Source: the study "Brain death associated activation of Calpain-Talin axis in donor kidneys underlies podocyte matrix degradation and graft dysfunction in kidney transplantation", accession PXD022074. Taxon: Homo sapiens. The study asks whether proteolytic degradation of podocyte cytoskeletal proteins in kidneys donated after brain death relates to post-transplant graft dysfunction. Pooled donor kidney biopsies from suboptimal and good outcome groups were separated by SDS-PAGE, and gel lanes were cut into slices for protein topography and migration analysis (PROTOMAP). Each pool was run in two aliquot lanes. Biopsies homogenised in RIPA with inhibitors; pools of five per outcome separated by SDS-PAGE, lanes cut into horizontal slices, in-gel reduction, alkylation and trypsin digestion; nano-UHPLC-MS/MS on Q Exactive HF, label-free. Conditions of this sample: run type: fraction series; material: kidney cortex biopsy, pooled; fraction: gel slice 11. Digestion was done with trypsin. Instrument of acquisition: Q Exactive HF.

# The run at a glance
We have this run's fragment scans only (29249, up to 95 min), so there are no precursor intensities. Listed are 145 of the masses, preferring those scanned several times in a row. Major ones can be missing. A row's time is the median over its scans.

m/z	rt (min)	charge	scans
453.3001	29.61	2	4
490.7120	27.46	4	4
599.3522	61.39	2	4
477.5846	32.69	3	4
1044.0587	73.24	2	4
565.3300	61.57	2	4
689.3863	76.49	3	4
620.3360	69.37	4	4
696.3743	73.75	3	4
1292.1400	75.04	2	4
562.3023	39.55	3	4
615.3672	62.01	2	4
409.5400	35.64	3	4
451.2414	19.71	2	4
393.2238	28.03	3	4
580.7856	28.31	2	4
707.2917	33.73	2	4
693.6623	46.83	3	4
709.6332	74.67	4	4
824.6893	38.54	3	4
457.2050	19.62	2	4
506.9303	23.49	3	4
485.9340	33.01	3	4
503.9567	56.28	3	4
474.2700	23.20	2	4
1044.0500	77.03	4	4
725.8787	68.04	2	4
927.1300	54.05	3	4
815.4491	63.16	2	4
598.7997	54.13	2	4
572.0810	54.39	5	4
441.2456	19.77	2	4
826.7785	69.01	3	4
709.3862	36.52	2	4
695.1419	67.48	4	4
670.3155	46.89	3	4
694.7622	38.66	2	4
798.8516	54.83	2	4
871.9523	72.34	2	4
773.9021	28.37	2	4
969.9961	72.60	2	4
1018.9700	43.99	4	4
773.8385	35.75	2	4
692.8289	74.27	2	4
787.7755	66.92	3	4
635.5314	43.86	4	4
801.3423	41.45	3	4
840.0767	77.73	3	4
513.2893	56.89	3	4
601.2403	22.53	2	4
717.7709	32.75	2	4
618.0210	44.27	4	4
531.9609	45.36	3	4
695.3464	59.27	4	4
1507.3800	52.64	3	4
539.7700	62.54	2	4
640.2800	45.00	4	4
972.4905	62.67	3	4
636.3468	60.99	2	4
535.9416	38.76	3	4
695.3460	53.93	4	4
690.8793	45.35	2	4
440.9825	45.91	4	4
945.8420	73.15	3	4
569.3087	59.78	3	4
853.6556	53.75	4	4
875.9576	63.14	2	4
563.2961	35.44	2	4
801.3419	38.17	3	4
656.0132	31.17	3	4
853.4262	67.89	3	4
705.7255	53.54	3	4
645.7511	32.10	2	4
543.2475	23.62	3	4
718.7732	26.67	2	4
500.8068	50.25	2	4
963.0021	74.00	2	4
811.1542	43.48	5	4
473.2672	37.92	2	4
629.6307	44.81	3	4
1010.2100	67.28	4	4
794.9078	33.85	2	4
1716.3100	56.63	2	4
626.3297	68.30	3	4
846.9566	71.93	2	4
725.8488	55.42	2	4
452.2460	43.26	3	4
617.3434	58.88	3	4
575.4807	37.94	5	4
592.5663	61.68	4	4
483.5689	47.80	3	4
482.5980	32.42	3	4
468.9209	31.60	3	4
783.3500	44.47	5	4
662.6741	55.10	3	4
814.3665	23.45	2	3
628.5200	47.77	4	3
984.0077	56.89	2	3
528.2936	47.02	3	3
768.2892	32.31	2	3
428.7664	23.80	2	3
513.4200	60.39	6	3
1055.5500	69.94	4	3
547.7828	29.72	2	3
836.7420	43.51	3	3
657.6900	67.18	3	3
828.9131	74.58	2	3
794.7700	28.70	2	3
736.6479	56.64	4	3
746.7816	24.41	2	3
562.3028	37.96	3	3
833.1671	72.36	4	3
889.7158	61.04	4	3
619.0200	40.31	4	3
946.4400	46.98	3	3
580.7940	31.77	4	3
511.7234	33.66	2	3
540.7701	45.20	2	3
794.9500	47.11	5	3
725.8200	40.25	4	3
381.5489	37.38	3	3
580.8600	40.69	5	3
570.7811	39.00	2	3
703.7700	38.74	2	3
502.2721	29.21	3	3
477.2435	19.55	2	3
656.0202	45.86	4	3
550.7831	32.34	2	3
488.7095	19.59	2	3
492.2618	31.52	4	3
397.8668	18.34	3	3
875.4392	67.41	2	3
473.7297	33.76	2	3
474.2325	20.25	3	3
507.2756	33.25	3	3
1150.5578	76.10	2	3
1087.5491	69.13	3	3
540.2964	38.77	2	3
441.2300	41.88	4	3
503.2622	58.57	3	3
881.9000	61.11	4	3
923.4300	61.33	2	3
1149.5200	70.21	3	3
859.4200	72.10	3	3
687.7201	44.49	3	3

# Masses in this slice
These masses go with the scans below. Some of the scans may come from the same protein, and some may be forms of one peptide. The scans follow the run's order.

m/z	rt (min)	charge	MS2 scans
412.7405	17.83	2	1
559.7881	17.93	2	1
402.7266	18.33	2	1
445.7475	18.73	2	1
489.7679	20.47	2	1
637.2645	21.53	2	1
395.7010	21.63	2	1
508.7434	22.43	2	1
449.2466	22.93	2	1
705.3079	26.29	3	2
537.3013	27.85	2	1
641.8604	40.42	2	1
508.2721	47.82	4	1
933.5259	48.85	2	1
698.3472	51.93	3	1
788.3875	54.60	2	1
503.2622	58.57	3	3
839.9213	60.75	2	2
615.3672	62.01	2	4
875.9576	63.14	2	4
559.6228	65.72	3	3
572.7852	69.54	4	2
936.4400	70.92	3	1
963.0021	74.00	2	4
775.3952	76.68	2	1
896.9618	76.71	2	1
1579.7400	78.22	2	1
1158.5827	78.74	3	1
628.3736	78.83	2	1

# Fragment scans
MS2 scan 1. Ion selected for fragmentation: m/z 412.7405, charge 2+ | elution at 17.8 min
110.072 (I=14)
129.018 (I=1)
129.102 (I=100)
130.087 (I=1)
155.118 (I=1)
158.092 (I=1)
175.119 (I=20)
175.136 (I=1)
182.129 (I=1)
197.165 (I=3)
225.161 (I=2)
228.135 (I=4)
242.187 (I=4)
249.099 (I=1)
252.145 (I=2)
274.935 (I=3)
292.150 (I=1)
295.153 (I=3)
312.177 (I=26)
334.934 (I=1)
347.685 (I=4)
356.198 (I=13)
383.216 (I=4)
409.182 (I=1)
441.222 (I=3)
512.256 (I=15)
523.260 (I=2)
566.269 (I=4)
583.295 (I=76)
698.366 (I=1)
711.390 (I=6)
Ranked matches:
- LKAAEHR 99%
Source protein: ATPase family AAA domain-containing protein 3A (ATAD3A, Q9NVI7)
Marked peaks:
110.072,H immonium
158.092,y1-NH3
175.119,y1
225.161,b2-NH3
242.187,b2
292.150,y5²⁺
295.153,y2-NH3
312.177,y2
347.685,y6-NH3²⁺
356.198,y6²⁺
409.182,internal AAEH
441.222,y3
512.256,y4
566.269,y5-NH3
583.295,y5
711.390,y6

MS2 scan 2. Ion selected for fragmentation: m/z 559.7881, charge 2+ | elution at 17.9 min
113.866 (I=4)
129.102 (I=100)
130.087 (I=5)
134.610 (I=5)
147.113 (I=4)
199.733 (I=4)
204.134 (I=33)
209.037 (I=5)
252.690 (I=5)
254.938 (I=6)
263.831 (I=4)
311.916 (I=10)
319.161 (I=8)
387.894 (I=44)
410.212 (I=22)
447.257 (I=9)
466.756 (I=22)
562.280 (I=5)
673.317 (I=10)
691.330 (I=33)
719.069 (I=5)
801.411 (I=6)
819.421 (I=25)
Ranked matches:
- ADIKEDKDGK 99%
Source protein: Myelin expression factor 2 (MYEF2, Q9P2K5)
Marked peaks:
129.102,y1-H2O
130.087,y1-NH3
147.113,y1
204.134,y2
319.161,y3
410.212,y7²⁺
447.257,y4
466.756,y8²⁺
562.280,y5
673.317,y6-H2O
691.330,y6
801.411,y7-H2O
819.421,y7

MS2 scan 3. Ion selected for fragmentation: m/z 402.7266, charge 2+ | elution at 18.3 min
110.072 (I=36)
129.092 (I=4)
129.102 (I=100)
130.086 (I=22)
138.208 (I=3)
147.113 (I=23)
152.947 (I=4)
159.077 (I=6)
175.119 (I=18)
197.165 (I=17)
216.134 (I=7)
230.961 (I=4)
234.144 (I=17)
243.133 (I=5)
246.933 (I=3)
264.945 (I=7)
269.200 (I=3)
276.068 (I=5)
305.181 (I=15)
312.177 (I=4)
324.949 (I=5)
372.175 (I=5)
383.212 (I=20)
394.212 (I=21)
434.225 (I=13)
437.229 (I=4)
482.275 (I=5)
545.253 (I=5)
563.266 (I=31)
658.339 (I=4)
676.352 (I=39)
Ranked matches:
- KIEEASK 99%
Source protein: Disabled homolog 2 (DAB2, P98082)
Marked peaks:
129.102,y1-H2O
130.086,y1-NH3
147.113,y1
159.077,internal AS
216.134,y2-H2O
234.144,y2
243.133,internal IE
305.181,y3
372.175,internal IEE
394.212,p-NH3²⁺
434.225,y4
545.253,y5-H2O
563.266,y5
658.339,b6
676.352,y6

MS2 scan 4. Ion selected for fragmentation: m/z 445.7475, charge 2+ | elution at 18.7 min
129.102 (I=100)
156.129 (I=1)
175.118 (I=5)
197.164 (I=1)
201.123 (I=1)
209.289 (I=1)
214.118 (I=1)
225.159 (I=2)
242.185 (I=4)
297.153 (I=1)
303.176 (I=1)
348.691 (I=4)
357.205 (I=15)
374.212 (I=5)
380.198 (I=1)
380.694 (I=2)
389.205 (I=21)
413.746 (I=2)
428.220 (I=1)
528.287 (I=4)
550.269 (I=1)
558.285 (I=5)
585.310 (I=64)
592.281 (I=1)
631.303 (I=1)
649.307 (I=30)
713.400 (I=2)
Ranked matches:
- LKGM(ox)AAAGR 99%
Source protein: Disabled homolog 2 (DAB2, P98082)
Marked peaks:
175.118,y1
214.118,internal AAA
225.159,b2-NH3
242.185,b2
303.176,y3
357.205,y8-CH4SO²⁺
374.212,y4
380.694,y8-NH3²⁺
389.205,y8²⁺
413.746,p-CH4SO²⁺
428.220,y5-NH3
528.287,y6-CH4SO
585.310,y7-CH4SO
592.281,y6
649.307,y7
713.400,y8-CH4SO

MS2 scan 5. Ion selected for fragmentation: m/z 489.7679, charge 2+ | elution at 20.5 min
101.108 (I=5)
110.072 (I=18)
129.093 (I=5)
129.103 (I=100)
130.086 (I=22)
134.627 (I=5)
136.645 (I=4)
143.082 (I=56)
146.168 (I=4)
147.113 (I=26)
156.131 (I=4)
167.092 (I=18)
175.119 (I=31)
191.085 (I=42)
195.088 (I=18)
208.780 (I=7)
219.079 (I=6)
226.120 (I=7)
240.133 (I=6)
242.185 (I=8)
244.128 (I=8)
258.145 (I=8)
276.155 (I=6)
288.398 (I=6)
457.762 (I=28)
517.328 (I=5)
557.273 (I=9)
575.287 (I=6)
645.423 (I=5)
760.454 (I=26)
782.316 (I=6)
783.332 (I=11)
Ranked matches:
- SMDKLKEK 99%
Source protein: Arginine--tRNA ligase, cytoplasmic (RARS1, P54136)
Marked peaks:
101.108,K immonium
129.103,y1-H2O
130.086,y1-NH3
147.113,y1
191.085,a2
219.079,b2
258.145,y2-H2O
276.155,y2
517.328,y4
557.273,b5-H2O
575.287,b5
645.423,y5
760.454,y6

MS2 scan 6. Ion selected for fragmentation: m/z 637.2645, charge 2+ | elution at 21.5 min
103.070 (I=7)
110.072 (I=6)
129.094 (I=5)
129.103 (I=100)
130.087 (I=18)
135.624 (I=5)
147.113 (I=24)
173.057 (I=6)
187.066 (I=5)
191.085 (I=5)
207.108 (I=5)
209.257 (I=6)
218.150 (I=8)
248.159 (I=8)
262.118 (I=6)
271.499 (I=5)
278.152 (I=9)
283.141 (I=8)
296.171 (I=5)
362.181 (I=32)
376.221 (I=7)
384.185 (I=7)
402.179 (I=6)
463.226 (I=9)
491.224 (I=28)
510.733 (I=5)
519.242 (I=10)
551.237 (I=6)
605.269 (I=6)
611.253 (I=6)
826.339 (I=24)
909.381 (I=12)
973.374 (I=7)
Ranked matches:
- GDKM(ox)SQDSMMK 99%
Source protein: Disabled homolog 2 (DAB2, P98082)
Marked peaks:
129.103,y1-H2O
130.087,y1-NH3
147.113,y1
173.057,b2
278.152,y2
283.141,b3-H2O
384.185,b4-CH4SO
491.224,internal KM(ox)SQ
519.242,y9-CH4SO²⁺
551.237,y9²⁺
611.253,y5
826.339,y7
909.381,y8-CH4SO
973.374,y8

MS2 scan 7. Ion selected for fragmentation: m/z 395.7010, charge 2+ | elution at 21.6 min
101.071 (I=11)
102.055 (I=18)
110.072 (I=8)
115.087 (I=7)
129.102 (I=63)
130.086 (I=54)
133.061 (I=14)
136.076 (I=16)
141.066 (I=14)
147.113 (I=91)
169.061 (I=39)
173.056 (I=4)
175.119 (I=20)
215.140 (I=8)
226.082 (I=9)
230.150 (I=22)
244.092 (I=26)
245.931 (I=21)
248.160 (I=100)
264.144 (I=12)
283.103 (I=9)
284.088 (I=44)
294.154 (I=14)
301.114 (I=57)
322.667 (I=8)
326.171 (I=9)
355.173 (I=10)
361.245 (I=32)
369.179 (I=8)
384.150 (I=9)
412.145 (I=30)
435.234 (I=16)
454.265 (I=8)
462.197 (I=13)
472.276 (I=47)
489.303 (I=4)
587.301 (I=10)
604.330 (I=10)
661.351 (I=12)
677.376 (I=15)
Ranked matches:
- EGDQLTK 99%
Source protein: Acyl-coenzyme A thioesterase 11 (ACOT11, Q8WXI4)
Marked peaks:
101.071,Q immonium
102.055,a1
129.102,y1-H2O
130.086,y1-NH3
147.113,y1
169.061,b2-H2O
173.056,internal GD
215.140,internal LT
230.150,y2-H2O
244.092,internal DQ
248.160,y2
284.088,b3-H2O
294.154,y5-NH3²⁺
301.114,internal GDQ
322.667,y6-NH3²⁺
361.245,y3
412.145,b4-H2O
472.276,y4-NH3
489.303,y4
587.301,y5-NH3
604.330,y5
661.351,y6

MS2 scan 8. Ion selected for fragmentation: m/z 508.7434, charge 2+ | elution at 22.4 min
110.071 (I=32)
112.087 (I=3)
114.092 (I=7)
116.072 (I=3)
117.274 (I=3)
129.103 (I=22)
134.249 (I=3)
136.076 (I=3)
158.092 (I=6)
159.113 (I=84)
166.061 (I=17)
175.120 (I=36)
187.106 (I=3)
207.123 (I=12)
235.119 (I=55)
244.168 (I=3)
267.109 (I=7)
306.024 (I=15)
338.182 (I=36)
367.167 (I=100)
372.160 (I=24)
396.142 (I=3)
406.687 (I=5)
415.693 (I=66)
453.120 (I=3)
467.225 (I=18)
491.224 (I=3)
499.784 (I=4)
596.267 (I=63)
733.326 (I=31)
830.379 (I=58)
Ranked matches:
- SVPHEEYR 99%
Source protein: Myelin expression factor 2 (MYEF2, Q9P2K5)
Marked peaks:
110.071,H immonium
112.087,R-NH3 immonium
136.076,Y immonium
158.092,y1-NH3
159.113,a2
175.120,y1
187.106,b2
207.123,internal PH-CO
235.119,internal PH
267.109,internal HE
338.182,y2
367.167,y5²⁺
406.687,y6-H2O²⁺
415.693,y6²⁺
467.225,y3
596.267,y4
733.326,y5
830.379,y6

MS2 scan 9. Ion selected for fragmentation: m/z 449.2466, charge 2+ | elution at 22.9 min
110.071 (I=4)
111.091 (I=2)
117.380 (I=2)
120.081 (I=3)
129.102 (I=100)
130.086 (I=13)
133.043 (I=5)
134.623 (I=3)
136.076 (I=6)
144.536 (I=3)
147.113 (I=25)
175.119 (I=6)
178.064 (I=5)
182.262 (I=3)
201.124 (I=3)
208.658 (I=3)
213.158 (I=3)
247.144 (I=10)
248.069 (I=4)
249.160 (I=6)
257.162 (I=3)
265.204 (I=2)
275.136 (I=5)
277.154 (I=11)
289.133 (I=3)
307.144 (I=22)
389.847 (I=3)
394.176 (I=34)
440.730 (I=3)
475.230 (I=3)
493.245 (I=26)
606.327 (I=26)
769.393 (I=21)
Ranked matches:
- KYIVSC(cam)K 99%
Source protein: Acyl-coenzyme A thioesterase 11 (ACOT11, Q8WXI4)
Marked peaks:
129.102,y1-H2O
130.086,y1-NH3
133.043,C(cam) immonium
136.076,Y immonium
147.113,y1
248.069,internal SC(cam)
249.160,internal YI-CO
275.136,b2-NH3
277.154,internal YI
289.133,y2-H2O
307.144,y2
394.176,y3
440.730,p-NH3²⁺
475.230,y4-H2O
493.245,y4
606.327,y5
769.393,y6

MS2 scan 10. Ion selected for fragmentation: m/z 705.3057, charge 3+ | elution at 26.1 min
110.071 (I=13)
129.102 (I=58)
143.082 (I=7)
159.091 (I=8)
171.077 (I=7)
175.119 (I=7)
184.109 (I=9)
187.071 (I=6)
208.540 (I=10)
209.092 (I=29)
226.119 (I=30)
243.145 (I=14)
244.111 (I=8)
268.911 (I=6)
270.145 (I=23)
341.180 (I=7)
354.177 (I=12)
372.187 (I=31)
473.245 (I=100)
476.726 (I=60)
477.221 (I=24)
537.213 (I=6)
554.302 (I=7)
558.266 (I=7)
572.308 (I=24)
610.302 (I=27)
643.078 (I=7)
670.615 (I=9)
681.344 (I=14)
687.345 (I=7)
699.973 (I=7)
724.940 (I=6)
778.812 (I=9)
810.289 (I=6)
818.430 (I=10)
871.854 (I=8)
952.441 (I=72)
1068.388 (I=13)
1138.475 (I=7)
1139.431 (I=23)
Ranked matches:
- NKEWSSEDGEPC(pam)AHPNSR 40%
Source protein: Phosphoenolpyruvate carboxykinase, cytosolic [GTP] (PCK1, P35558), if the peptide is right
Marked peaks:
110.071,H immonium
159.091,W immonium
175.119,y1
187.071,internal GE
226.119,b2-NH3
243.145,b2
341.180,y6²⁺
354.177,b3-H2O
372.187,b3
473.245,y4
476.726,y8²⁺
558.266,b4
610.302,y5
681.344,y6
778.812,y14²⁺
871.854,y15²⁺
952.441,y8

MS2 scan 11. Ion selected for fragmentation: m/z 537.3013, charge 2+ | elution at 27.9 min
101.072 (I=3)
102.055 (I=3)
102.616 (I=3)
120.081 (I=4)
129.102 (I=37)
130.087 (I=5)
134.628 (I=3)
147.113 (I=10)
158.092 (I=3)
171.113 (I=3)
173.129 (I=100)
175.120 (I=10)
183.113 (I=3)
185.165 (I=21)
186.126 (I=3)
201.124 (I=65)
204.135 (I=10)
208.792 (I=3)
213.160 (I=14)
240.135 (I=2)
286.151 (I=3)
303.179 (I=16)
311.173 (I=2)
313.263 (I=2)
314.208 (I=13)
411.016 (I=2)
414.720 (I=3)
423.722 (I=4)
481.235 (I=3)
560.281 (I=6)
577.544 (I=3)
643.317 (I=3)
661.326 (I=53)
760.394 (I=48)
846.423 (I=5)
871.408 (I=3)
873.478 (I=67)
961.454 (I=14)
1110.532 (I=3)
Ranked matches:
- TVIVTQEQR 99%
Source protein: Phosphoenolpyruvate carboxykinase, cytosolic [GTP] (PCK1, P35558)
Marked peaks:
101.072,Q immonium
102.055,E immonium
158.092,y1-NH3
173.129,a2
175.120,y1
183.113,b2-H2O
185.165,internal VI-CO
201.124,b2
213.160,internal VI
286.151,y2-NH3
303.179,y2
314.208,b3
560.281,y4
643.317,y5-H2O
661.326,y5
760.394,y6
873.478,y7

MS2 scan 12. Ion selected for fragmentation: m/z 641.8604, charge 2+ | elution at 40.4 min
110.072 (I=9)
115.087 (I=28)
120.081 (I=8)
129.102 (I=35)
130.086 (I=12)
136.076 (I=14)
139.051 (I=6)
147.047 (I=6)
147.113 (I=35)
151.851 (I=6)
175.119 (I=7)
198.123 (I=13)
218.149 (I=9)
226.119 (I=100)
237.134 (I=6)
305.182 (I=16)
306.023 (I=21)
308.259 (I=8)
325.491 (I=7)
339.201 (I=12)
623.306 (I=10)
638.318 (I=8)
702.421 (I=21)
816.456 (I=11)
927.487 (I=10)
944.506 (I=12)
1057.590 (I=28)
Ranked matches:
- PQLQNGLNLSAK 99%
Source protein: Phosphoenolpyruvate carboxykinase, cytosolic [GTP] (PCK1, P35558)
Marked peaks:
129.102,y1-H2O
130.086,y1-NH3
147.113,y1
198.123,a2
218.149,y2
226.119,b2
305.182,y3
339.201,b3
638.318,b6
702.421,y7
816.456,y8
927.487,y9-NH3
944.506,y9
1057.590,y10

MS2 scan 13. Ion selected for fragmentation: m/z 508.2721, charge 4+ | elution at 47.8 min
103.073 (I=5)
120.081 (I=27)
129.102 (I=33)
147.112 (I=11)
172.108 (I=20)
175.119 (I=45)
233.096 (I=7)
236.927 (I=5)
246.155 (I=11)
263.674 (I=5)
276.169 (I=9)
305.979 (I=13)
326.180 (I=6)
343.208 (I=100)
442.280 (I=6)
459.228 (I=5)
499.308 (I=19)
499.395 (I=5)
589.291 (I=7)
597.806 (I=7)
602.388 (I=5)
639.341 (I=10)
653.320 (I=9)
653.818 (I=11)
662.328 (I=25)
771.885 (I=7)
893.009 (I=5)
Ranked matches:
- EMFKDFQLRQPPAVPAR 90%
Source protein: Disabled homolog 2 (DAB2, P98082)
Marked peaks:
120.081,F immonium
172.108,y3²⁺
175.119,y1
233.096,a2
246.155,y2
276.169,internal FK
326.180,y3-NH3
343.208,y3
442.280,y4
589.291,b9-H2O²⁺
653.320,b10-H2O²⁺
653.818,b10-NH3²⁺
662.328,b10²⁺

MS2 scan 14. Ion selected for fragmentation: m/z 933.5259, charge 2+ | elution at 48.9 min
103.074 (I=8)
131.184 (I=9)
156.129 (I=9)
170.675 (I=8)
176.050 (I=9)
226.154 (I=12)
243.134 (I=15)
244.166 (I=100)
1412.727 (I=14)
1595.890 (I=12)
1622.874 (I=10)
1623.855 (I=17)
Ranked matches:
- (ac)-TVIVTQEQRDTVPIPK 35%
Source protein: Phosphoenolpyruvate carboxykinase, cytosolic [GTP] (PCK1, P35558), if the peptide is right
Marked peaks:
226.154,y2-H2O
243.134,b2
244.166,y2
1412.727,b12
1622.874,b14

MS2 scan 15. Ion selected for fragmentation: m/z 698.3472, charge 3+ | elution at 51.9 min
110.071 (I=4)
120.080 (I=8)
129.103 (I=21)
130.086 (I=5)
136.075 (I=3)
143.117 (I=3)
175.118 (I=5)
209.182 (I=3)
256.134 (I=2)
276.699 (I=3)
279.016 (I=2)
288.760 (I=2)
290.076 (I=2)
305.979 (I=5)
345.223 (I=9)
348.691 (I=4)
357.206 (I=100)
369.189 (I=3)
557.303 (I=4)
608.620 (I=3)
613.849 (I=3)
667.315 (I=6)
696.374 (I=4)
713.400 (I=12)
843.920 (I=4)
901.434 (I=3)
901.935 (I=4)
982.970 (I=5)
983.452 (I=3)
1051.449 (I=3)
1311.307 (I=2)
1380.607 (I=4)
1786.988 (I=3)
Ranked matches:
- KYDNC(cam)WLALTDPRDVAR 99%
Source protein: Phosphoenolpyruvate carboxykinase, cytosolic [GTP] (PCK1, P35558)
Marked peaks:
136.075,Y immonium
175.118,y1
345.223,y3
348.691,y6-NH3²⁺
357.206,y6²⁺
369.189,internal DPR
557.303,y10²⁺
613.849,y11²⁺
696.374,y6-NH3
713.400,y6
843.920,y14²⁺
901.434,y15²⁺
901.935,y15²⁺ isotope
982.970,y16²⁺
1051.449,b8
1380.607,b11

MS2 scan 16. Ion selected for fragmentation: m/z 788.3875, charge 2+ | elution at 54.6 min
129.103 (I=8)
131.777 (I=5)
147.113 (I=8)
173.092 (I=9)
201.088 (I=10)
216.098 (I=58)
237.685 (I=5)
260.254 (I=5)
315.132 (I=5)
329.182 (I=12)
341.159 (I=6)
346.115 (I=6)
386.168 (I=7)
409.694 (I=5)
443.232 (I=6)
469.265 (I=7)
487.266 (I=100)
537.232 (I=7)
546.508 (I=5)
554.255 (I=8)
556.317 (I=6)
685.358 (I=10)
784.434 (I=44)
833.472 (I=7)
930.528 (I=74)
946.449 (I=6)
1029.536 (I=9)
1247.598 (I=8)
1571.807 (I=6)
Ranked matches:
- TNLAM(ox)MNPSLPGWK 65%
- TNLAMM(ox)NPSLPGWK 20%
The doubt is over which residue is modified.
Source protein: Phosphoenolpyruvate carboxykinase, cytosolic [GTP] (PCK1, P35558)
Marked peaks, assuming the first:
129.103,y1-H2O
147.113,y1
216.098,b2
329.182,b3
341.159,internal PGW
487.266,y4
784.434,y7
1247.598,y11

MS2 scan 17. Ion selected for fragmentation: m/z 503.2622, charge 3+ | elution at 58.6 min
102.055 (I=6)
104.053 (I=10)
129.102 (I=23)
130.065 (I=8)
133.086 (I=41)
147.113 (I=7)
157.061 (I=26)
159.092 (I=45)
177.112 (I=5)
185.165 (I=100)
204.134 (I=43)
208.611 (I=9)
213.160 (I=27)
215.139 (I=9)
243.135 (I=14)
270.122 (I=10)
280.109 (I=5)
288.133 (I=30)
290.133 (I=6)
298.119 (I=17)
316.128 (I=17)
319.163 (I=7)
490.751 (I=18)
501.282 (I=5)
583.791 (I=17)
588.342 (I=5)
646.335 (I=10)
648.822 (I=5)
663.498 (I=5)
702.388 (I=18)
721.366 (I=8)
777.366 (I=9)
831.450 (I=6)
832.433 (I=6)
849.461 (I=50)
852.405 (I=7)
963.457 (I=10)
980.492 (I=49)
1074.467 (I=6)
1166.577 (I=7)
Ranked matches:
- VLEWMFNRIDGK 99%
Source protein: Phosphoenolpyruvate carboxykinase, cytosolic [GTP] (PCK1, P35558)
Marked peaks:
102.055,E immonium
104.053,M immonium
129.102,y1-H2O
147.113,y1
159.092,W immonium
185.165,a2
204.134,y2
213.160,b2
215.139,internal LE-CO
243.135,internal LE
288.133,internal EW-CO
298.119,internal EW-H2O
316.128,internal EW
319.163,y3
490.751,y8²⁺
583.791,y9²⁺
588.342,y5
702.388,y6
831.450,y7-H2O
832.433,y7-NH3
849.461,y7
963.457,y8-NH3
980.492,y8
1166.577,y9

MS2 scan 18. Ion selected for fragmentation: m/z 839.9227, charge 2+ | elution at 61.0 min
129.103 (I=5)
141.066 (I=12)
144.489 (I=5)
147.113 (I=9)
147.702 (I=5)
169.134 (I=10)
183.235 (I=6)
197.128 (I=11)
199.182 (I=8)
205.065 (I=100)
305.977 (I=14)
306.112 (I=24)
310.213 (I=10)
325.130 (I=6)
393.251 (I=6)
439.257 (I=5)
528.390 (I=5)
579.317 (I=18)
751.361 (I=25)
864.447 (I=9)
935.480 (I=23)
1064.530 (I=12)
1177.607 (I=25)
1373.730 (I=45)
Ranked matches: none found

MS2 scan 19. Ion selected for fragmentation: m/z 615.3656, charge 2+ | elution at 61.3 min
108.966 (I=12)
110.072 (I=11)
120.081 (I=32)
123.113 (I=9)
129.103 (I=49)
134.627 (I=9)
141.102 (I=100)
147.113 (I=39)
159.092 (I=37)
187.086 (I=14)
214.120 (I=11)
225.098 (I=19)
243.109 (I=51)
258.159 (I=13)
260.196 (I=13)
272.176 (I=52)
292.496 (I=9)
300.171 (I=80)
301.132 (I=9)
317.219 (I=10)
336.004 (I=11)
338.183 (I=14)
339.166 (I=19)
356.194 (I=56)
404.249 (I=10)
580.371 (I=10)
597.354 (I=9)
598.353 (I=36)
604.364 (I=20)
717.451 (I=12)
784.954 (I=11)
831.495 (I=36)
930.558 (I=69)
Ranked matches:
- IWVNISLSGIK 99%
Source protein: Disabled homolog 2 (DAB2, P98082)
Marked peaks:
129.103,y1-H2O
147.113,y1
159.092,W immonium
214.120,internal VN
260.196,y2
272.176,a2
300.171,b2
317.219,y3
404.249,y4
604.364,y6
717.451,y7
831.495,y8
930.558,y9

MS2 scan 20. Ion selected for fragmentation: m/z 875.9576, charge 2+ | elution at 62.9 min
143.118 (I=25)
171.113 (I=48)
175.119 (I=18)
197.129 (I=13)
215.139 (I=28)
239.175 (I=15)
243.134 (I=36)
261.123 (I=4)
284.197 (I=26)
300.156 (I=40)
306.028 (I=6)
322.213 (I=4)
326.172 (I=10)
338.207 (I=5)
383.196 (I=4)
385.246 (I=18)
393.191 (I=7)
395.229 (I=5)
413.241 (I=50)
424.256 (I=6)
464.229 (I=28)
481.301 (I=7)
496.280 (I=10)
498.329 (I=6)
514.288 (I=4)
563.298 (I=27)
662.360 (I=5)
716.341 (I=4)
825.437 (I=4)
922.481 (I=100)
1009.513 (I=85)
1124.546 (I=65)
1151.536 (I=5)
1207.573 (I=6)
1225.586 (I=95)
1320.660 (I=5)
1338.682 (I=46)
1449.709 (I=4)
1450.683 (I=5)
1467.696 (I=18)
Ranked matches:
- IGIELTDSPYVVASMR 99%
Source protein: Phosphoenolpyruvate carboxykinase, cytosolic [GTP] (PCK1, P35558)
Marked peaks:
143.118,a2
171.113,b2
175.119,y1
197.129,internal LT-H2O
215.139,internal LT
243.134,internal IE
261.123,internal PY
284.197,b3
300.156,internal GIE
385.246,a4
393.191,y3
395.229,b4-H2O
413.241,b4
464.229,y4
563.298,y5
662.360,y6
825.437,y7
922.481,y8
1009.513,y9
1124.546,y10
1207.573,y11-H2O
1225.586,y11
1320.660,y12-H2O
1338.682,y12
1449.709,y13-H2O
1450.683,y13-NH3

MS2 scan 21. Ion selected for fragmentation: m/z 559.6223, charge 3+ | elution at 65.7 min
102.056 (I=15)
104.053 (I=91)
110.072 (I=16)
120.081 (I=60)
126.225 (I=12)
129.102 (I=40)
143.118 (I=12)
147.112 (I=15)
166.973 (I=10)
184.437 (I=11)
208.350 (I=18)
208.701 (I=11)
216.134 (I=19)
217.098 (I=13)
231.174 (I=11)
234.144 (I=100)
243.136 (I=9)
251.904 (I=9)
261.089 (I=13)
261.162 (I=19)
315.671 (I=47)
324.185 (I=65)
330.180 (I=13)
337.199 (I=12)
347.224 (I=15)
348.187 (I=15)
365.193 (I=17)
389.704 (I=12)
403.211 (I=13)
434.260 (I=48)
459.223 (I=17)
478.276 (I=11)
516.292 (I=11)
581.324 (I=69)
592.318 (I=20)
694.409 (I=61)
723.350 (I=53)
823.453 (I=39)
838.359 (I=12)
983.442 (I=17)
Ranked matches:
- GLGHINMMELFSISK 99%
Source protein: Phosphoenolpyruvate carboxykinase, cytosolic [GTP] (PCK1, P35558)
Marked peaks:
102.056,E immonium
104.053,M immonium
110.072,H immonium
120.081,F immonium
129.102,y1-H2O
143.118,a2
147.112,y1
216.134,y2-H2O
234.144,y2
261.089,internal ME
337.199,a4
347.224,y3
365.193,b4
434.260,y4
478.276,b5
581.324,y5
592.318,b6
694.409,y6
723.350,b7
823.453,y7
983.442,b9

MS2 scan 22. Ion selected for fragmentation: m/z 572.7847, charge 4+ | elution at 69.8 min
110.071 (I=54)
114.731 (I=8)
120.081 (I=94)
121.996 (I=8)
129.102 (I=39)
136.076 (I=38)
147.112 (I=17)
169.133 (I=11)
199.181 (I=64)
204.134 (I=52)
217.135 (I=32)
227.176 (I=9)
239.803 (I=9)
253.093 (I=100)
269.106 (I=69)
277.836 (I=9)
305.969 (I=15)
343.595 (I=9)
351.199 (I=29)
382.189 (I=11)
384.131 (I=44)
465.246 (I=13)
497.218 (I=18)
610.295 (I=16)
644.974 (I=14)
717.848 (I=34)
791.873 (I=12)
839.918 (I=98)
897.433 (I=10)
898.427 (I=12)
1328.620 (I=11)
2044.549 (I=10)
Ranked matches:
- IIMHDPFAMRPFFGYNFGK 90%
Source protein: Phosphoenolpyruvate carboxykinase, cytosolic [GTP] (PCK1, P35558)
Marked peaks:
110.071,H immonium
120.081,F immonium
129.102,y1-H2O
136.076,Y immonium
147.112,y1
199.181,a2
204.134,y2
227.176,b2
253.093,internal HD
269.106,internal MH
351.199,y3
382.189,internal IMH
384.131,internal MHD
465.246,y4
497.218,internal IMHD
610.295,b5
717.848,y12²⁺
839.918,y14²⁺
897.433,y15²⁺

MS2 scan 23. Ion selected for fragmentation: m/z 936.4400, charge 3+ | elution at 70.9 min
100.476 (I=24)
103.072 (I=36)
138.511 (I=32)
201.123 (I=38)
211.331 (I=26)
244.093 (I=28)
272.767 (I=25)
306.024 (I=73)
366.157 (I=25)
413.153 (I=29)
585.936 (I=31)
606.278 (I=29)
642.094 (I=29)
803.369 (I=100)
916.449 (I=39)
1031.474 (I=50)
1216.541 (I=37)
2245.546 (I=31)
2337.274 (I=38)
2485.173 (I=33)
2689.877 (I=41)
Ranked matches:
- EVEDIEKYLEDQVNADLPC(cam)EIER as its M+1 isotope 45%
- EVEDIEKYLEDQVN(deam)ADLPC(cam)EIER 5%
- EVEDIEKYLEDQ(deam)VNADLPC(cam)EIER 5%
Either deamidation, or the instrument picked a heavier isotope.
Source protein: Phosphoenolpyruvate carboxykinase, cytosolic [GTP] (PCK1, P35558), if the peptide is right
Marked peaks, assuming the first:
201.123,a2
803.369,y6
916.449,y7
1031.474,y8
1216.541,y10
2485.173,b21-H2O

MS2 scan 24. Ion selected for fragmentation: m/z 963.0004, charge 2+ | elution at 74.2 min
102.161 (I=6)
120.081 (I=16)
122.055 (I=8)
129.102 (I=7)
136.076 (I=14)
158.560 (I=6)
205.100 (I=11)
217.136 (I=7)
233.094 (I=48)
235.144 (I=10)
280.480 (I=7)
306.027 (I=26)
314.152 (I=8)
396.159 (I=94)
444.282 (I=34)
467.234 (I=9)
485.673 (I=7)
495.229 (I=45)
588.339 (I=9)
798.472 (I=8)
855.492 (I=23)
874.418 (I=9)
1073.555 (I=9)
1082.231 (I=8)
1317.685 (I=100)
Ranked matches:
- TMYVIPFSMGPLGSPLSK 99%
Source protein: Phosphoenolpyruvate carboxykinase, cytosolic [GTP] (PCK1, P35558)
Marked peaks:
120.081,F immonium
129.102,y1-H2O
136.076,Y immonium
205.100,a2
233.094,b2
396.159,b3
444.282,y4
467.234,a4
495.229,b4
588.339,y6
798.472,y8
855.492,y9
1073.555,y11
1317.685,y13

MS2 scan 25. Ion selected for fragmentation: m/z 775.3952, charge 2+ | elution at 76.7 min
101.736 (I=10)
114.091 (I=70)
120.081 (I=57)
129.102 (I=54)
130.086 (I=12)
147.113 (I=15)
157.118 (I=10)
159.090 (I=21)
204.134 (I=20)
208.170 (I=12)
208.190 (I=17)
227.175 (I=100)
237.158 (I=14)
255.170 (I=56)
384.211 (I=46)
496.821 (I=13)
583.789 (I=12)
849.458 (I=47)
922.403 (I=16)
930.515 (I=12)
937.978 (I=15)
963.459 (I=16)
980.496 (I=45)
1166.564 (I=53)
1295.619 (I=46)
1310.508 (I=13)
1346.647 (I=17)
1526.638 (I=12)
Relative to scan 17, this peptide measures about 42.01 Da heavier. Recurring here: that scan's y1, y2, y7, y8, y9 and y9²⁺. Shifted by that mass: scan 17's b2 to 255.170.
Ranked matches:
- (ac)-VLEWMFNRIDGK 80%
Source protein: Phosphoenolpyruvate carboxykinase, cytosolic [GTP] (PCK1, P35558), if the peptide is right
Marked peaks:
114.091,a1
120.081,F immonium
129.102,y1-H2O
130.086,y1-NH3
147.113,y1
159.090,W immonium
204.134,y2
227.175,a2
237.158,b2-H2O
255.170,b2
384.211,b3
583.789,y9²⁺
849.458,y7
963.459,y8-NH3
980.496,y8
1166.564,y9
1295.619,y10
1346.647,b10

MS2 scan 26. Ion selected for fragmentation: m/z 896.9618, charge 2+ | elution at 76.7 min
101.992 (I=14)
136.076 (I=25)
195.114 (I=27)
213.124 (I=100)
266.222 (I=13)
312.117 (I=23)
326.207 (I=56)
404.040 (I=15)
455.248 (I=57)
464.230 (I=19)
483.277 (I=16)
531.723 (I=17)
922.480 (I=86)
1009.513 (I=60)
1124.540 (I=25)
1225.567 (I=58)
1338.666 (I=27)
Compared with scan 20, this peptide measures about 42.01 Da heavier. Recurring here: scan 20's y4, y8, y9, y10 and y12. Shifted by that mass: that scan's b2 to 213.124, b3 to 326.207, b4 to 455.248.
Ranked matches:
- (ac)-IGIELTDSPYVVASMR 85%
Source protein: Phosphoenolpyruvate carboxykinase, cytosolic [GTP] (PCK1, P35558)
Marked peaks:
136.076,Y immonium
195.114,b2-H2O
213.124,b2
326.207,b3
455.248,b4
464.230,y4
922.480,y8
1009.513,y9
1124.540,y10
1338.666,y12

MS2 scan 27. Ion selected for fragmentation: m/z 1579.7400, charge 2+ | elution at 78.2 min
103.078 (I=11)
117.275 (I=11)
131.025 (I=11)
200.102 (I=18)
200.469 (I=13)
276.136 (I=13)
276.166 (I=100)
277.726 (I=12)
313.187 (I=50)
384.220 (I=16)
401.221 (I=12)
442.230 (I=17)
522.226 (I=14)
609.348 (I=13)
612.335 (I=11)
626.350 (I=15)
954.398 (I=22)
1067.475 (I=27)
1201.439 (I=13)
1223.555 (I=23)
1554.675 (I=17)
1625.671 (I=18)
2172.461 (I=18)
Ranked matches:
- EIAQLAVSWQATAYASEDGVLTEAMMDTR as its M+1 isotope 75%
- EIAQLAVSWQ(deam)ATAYASEDGVLTEAMMDTR 15%
Either deamidation, or the instrument picked a heavier isotope.
Source protein: ATPase family AAA domain-containing protein 3A (ATAD3A, Q9NVI7)
Marked peaks, assuming the first:
200.102,internal AQ
276.166,y2
313.187,internal IAQ
384.220,internal AQLA
442.230,b4
522.226,y4
626.350,b6
954.398,y8
1067.475,y9
1223.555,y11
1554.675,y14

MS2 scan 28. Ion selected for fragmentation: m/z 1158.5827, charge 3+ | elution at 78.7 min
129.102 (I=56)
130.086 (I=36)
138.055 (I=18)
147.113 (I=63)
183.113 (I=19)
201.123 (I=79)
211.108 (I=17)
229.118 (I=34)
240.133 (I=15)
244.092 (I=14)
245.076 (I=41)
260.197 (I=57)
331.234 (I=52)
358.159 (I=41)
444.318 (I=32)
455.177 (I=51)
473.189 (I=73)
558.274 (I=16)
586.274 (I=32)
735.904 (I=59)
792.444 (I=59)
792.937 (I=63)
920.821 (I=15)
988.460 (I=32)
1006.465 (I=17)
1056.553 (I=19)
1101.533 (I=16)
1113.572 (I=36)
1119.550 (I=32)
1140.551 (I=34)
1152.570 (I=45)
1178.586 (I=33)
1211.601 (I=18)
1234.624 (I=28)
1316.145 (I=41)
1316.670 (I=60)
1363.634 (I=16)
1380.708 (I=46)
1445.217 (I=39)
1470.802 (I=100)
Ranked matches:
- EVEDIEKYLEDQVNADLPC(cam)EIEREILALK 99%
Source protein: Phosphoenolpyruvate carboxykinase, cytosolic [GTP] (PCK1, P35558)
Marked peaks:
129.102,y1-H2O
130.086,y1-NH3
147.113,y1
201.123,a2
211.108,b2-H2O
229.118,b2
244.092,internal DQ
245.076,internal ED
260.197,y2
331.234,y3
358.159,b3
444.318,y4
455.177,b4-H2O
473.189,b4
558.274,a5
586.274,b5
735.904,y12²⁺
792.444,y13²⁺
988.460,b8-H2O
1006.465,b8
1101.533,b9-H2O
1113.572,y19²⁺
1119.550,b9
1152.570,p-H2O³⁺
1234.624,y21²⁺
1363.634,b11
1470.802,y12

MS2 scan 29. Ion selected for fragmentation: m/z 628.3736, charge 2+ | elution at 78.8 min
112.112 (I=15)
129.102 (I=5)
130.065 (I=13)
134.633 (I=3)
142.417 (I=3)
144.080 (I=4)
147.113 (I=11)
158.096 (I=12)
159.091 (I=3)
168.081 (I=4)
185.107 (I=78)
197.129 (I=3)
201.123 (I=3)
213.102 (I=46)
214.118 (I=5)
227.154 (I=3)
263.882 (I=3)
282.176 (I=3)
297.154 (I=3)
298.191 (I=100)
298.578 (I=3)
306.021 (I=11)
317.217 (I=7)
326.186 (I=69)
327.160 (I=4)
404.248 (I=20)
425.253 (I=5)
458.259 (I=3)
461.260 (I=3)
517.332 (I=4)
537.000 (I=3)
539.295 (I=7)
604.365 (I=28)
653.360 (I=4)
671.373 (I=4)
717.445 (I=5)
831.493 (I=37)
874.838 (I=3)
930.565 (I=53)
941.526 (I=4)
Against scan 19, this peptide measures about 26.02 Da heavier. Recurring here: scan 19's y1, y3, y4, y6, y7, y8 and y9. Shifted by that mass: scan 19's b2 to 326.186.
Ranked matches:
- (+26)-IWVNISLSGIK 85%
Source protein: Disabled homolog 2 (DAB2, P98082)
Marked peaks:
112.112,a1
129.102,y1-H2O
147.113,y1
159.091,W immonium
201.123,internal IS
214.118,internal VN
298.191,a2
317.217,y3
326.186,b2
404.248,y4
425.253,b3
517.332,y5
539.295,b4
604.365,y6
717.445,y7
831.493,y8
930.565,y9

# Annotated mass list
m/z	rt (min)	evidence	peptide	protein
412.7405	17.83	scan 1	LKAAEHR	ATAD3A
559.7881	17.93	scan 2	ADIKEDKDGK	MYEF2
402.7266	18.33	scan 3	KIEEASK	DAB2
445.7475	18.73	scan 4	LKGM(ox)AAAGR	DAB2
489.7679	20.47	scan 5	SMDKLKEK	RARS1
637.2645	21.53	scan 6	GDKM(ox)SQDSMMK	DAB2
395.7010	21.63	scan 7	EGDQLTK	ACOT11
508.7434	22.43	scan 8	SVPHEEYR	MYEF2
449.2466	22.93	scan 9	KYIVSC(cam)K	ACOT11
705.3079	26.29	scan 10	NKEWSSEDGEPC(pam)AHPNSR (only a guess)	PCK1, if the peptide is right
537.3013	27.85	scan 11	TVIVTQEQR	PCK1
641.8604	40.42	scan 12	PQLQNGLNLSAK	PCK1
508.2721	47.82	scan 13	EMFKDFQLRQPPAVPAR	DAB2
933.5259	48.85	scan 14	(ac)-TVIVTQEQRDTVPIPK (only a guess)	PCK1, if the peptide is right
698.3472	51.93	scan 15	KYDNC(cam)WLALTDPRDVAR	PCK1
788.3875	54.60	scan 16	TNLAM(ox)MNPSLPGWK (site uncertain)	PCK1
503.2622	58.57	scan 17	VLEWMFNRIDGK	PCK1
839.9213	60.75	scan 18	no label	-
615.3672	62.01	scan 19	IWVNISLSGIK	DAB2
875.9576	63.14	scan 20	IGIELTDSPYVVASMR	PCK1
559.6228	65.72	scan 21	GLGHINMMELFSISK	PCK1
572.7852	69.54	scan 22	IIMHDPFAMRPFFGYNFGK	PCK1
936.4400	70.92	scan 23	EVEDIEKYLEDQVNADLPC(cam)EIER as its M+1 isotope (only a guess)	PCK1, if the peptide is right
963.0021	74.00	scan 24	TMYVIPFSMGPLGSPLSK	PCK1
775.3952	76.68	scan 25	(ac)-VLEWMFNRIDGK (uncertain)	PCK1, if the peptide is right
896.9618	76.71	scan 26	(ac)-IGIELTDSPYVVASMR	PCK1
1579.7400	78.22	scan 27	EIAQLAVSWQATAYASEDGVLTEAMMDTR as its M+1 isotope (uncertain)	ATAD3A
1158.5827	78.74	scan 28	EVEDIEKYLEDQVNADLPC(cam)EIEREILALK	PCK1
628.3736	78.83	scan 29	(+26)-IWVNISLSGIK	DAB2

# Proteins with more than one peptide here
- Scans 1 and 27: 2 peptides of ATPase family AAA domain-containing protein 3A (ATAD3A, Q9NVI7). These scans cover residues 213-219 and 529-557 of its 586 residues.
- Scans 2 and 8: 2 peptides of Myelin expression factor 2 (MYEF2, Q9P2K5). These scans cover residues 262-271 and 311-318 of its 600 residues.
- Scans 3, 4, 6, 13, 19 and 29: 5 peptides of Disabled homolog 2 (DAB2, P98082). These scans cover residues 65-84, 93-103, 181-187 and 653-669 of its 770 residues.
- Scans 7 and 9: 2 peptides of Acyl-coenzyme A thioesterase 11 (ACOT11, Q8WXI4). These scans cover residues 363-369 and 537-543 of its 607 residues.
- Scans 11, 12, 15, 16, 17, 20, 21, 22, 24, 26 and 28: 10 peptides of Phosphoenolpyruvate carboxykinase, cytosolic [GTP] (PCK1, P35558). These scans cover residues 3-14, 71-87, 92-100, 138-171, 291-304, 474-492, 536-547, 568-582 and 588-616 of its 622 residues. Scans 10, 14, 23 and 25 may belong here too.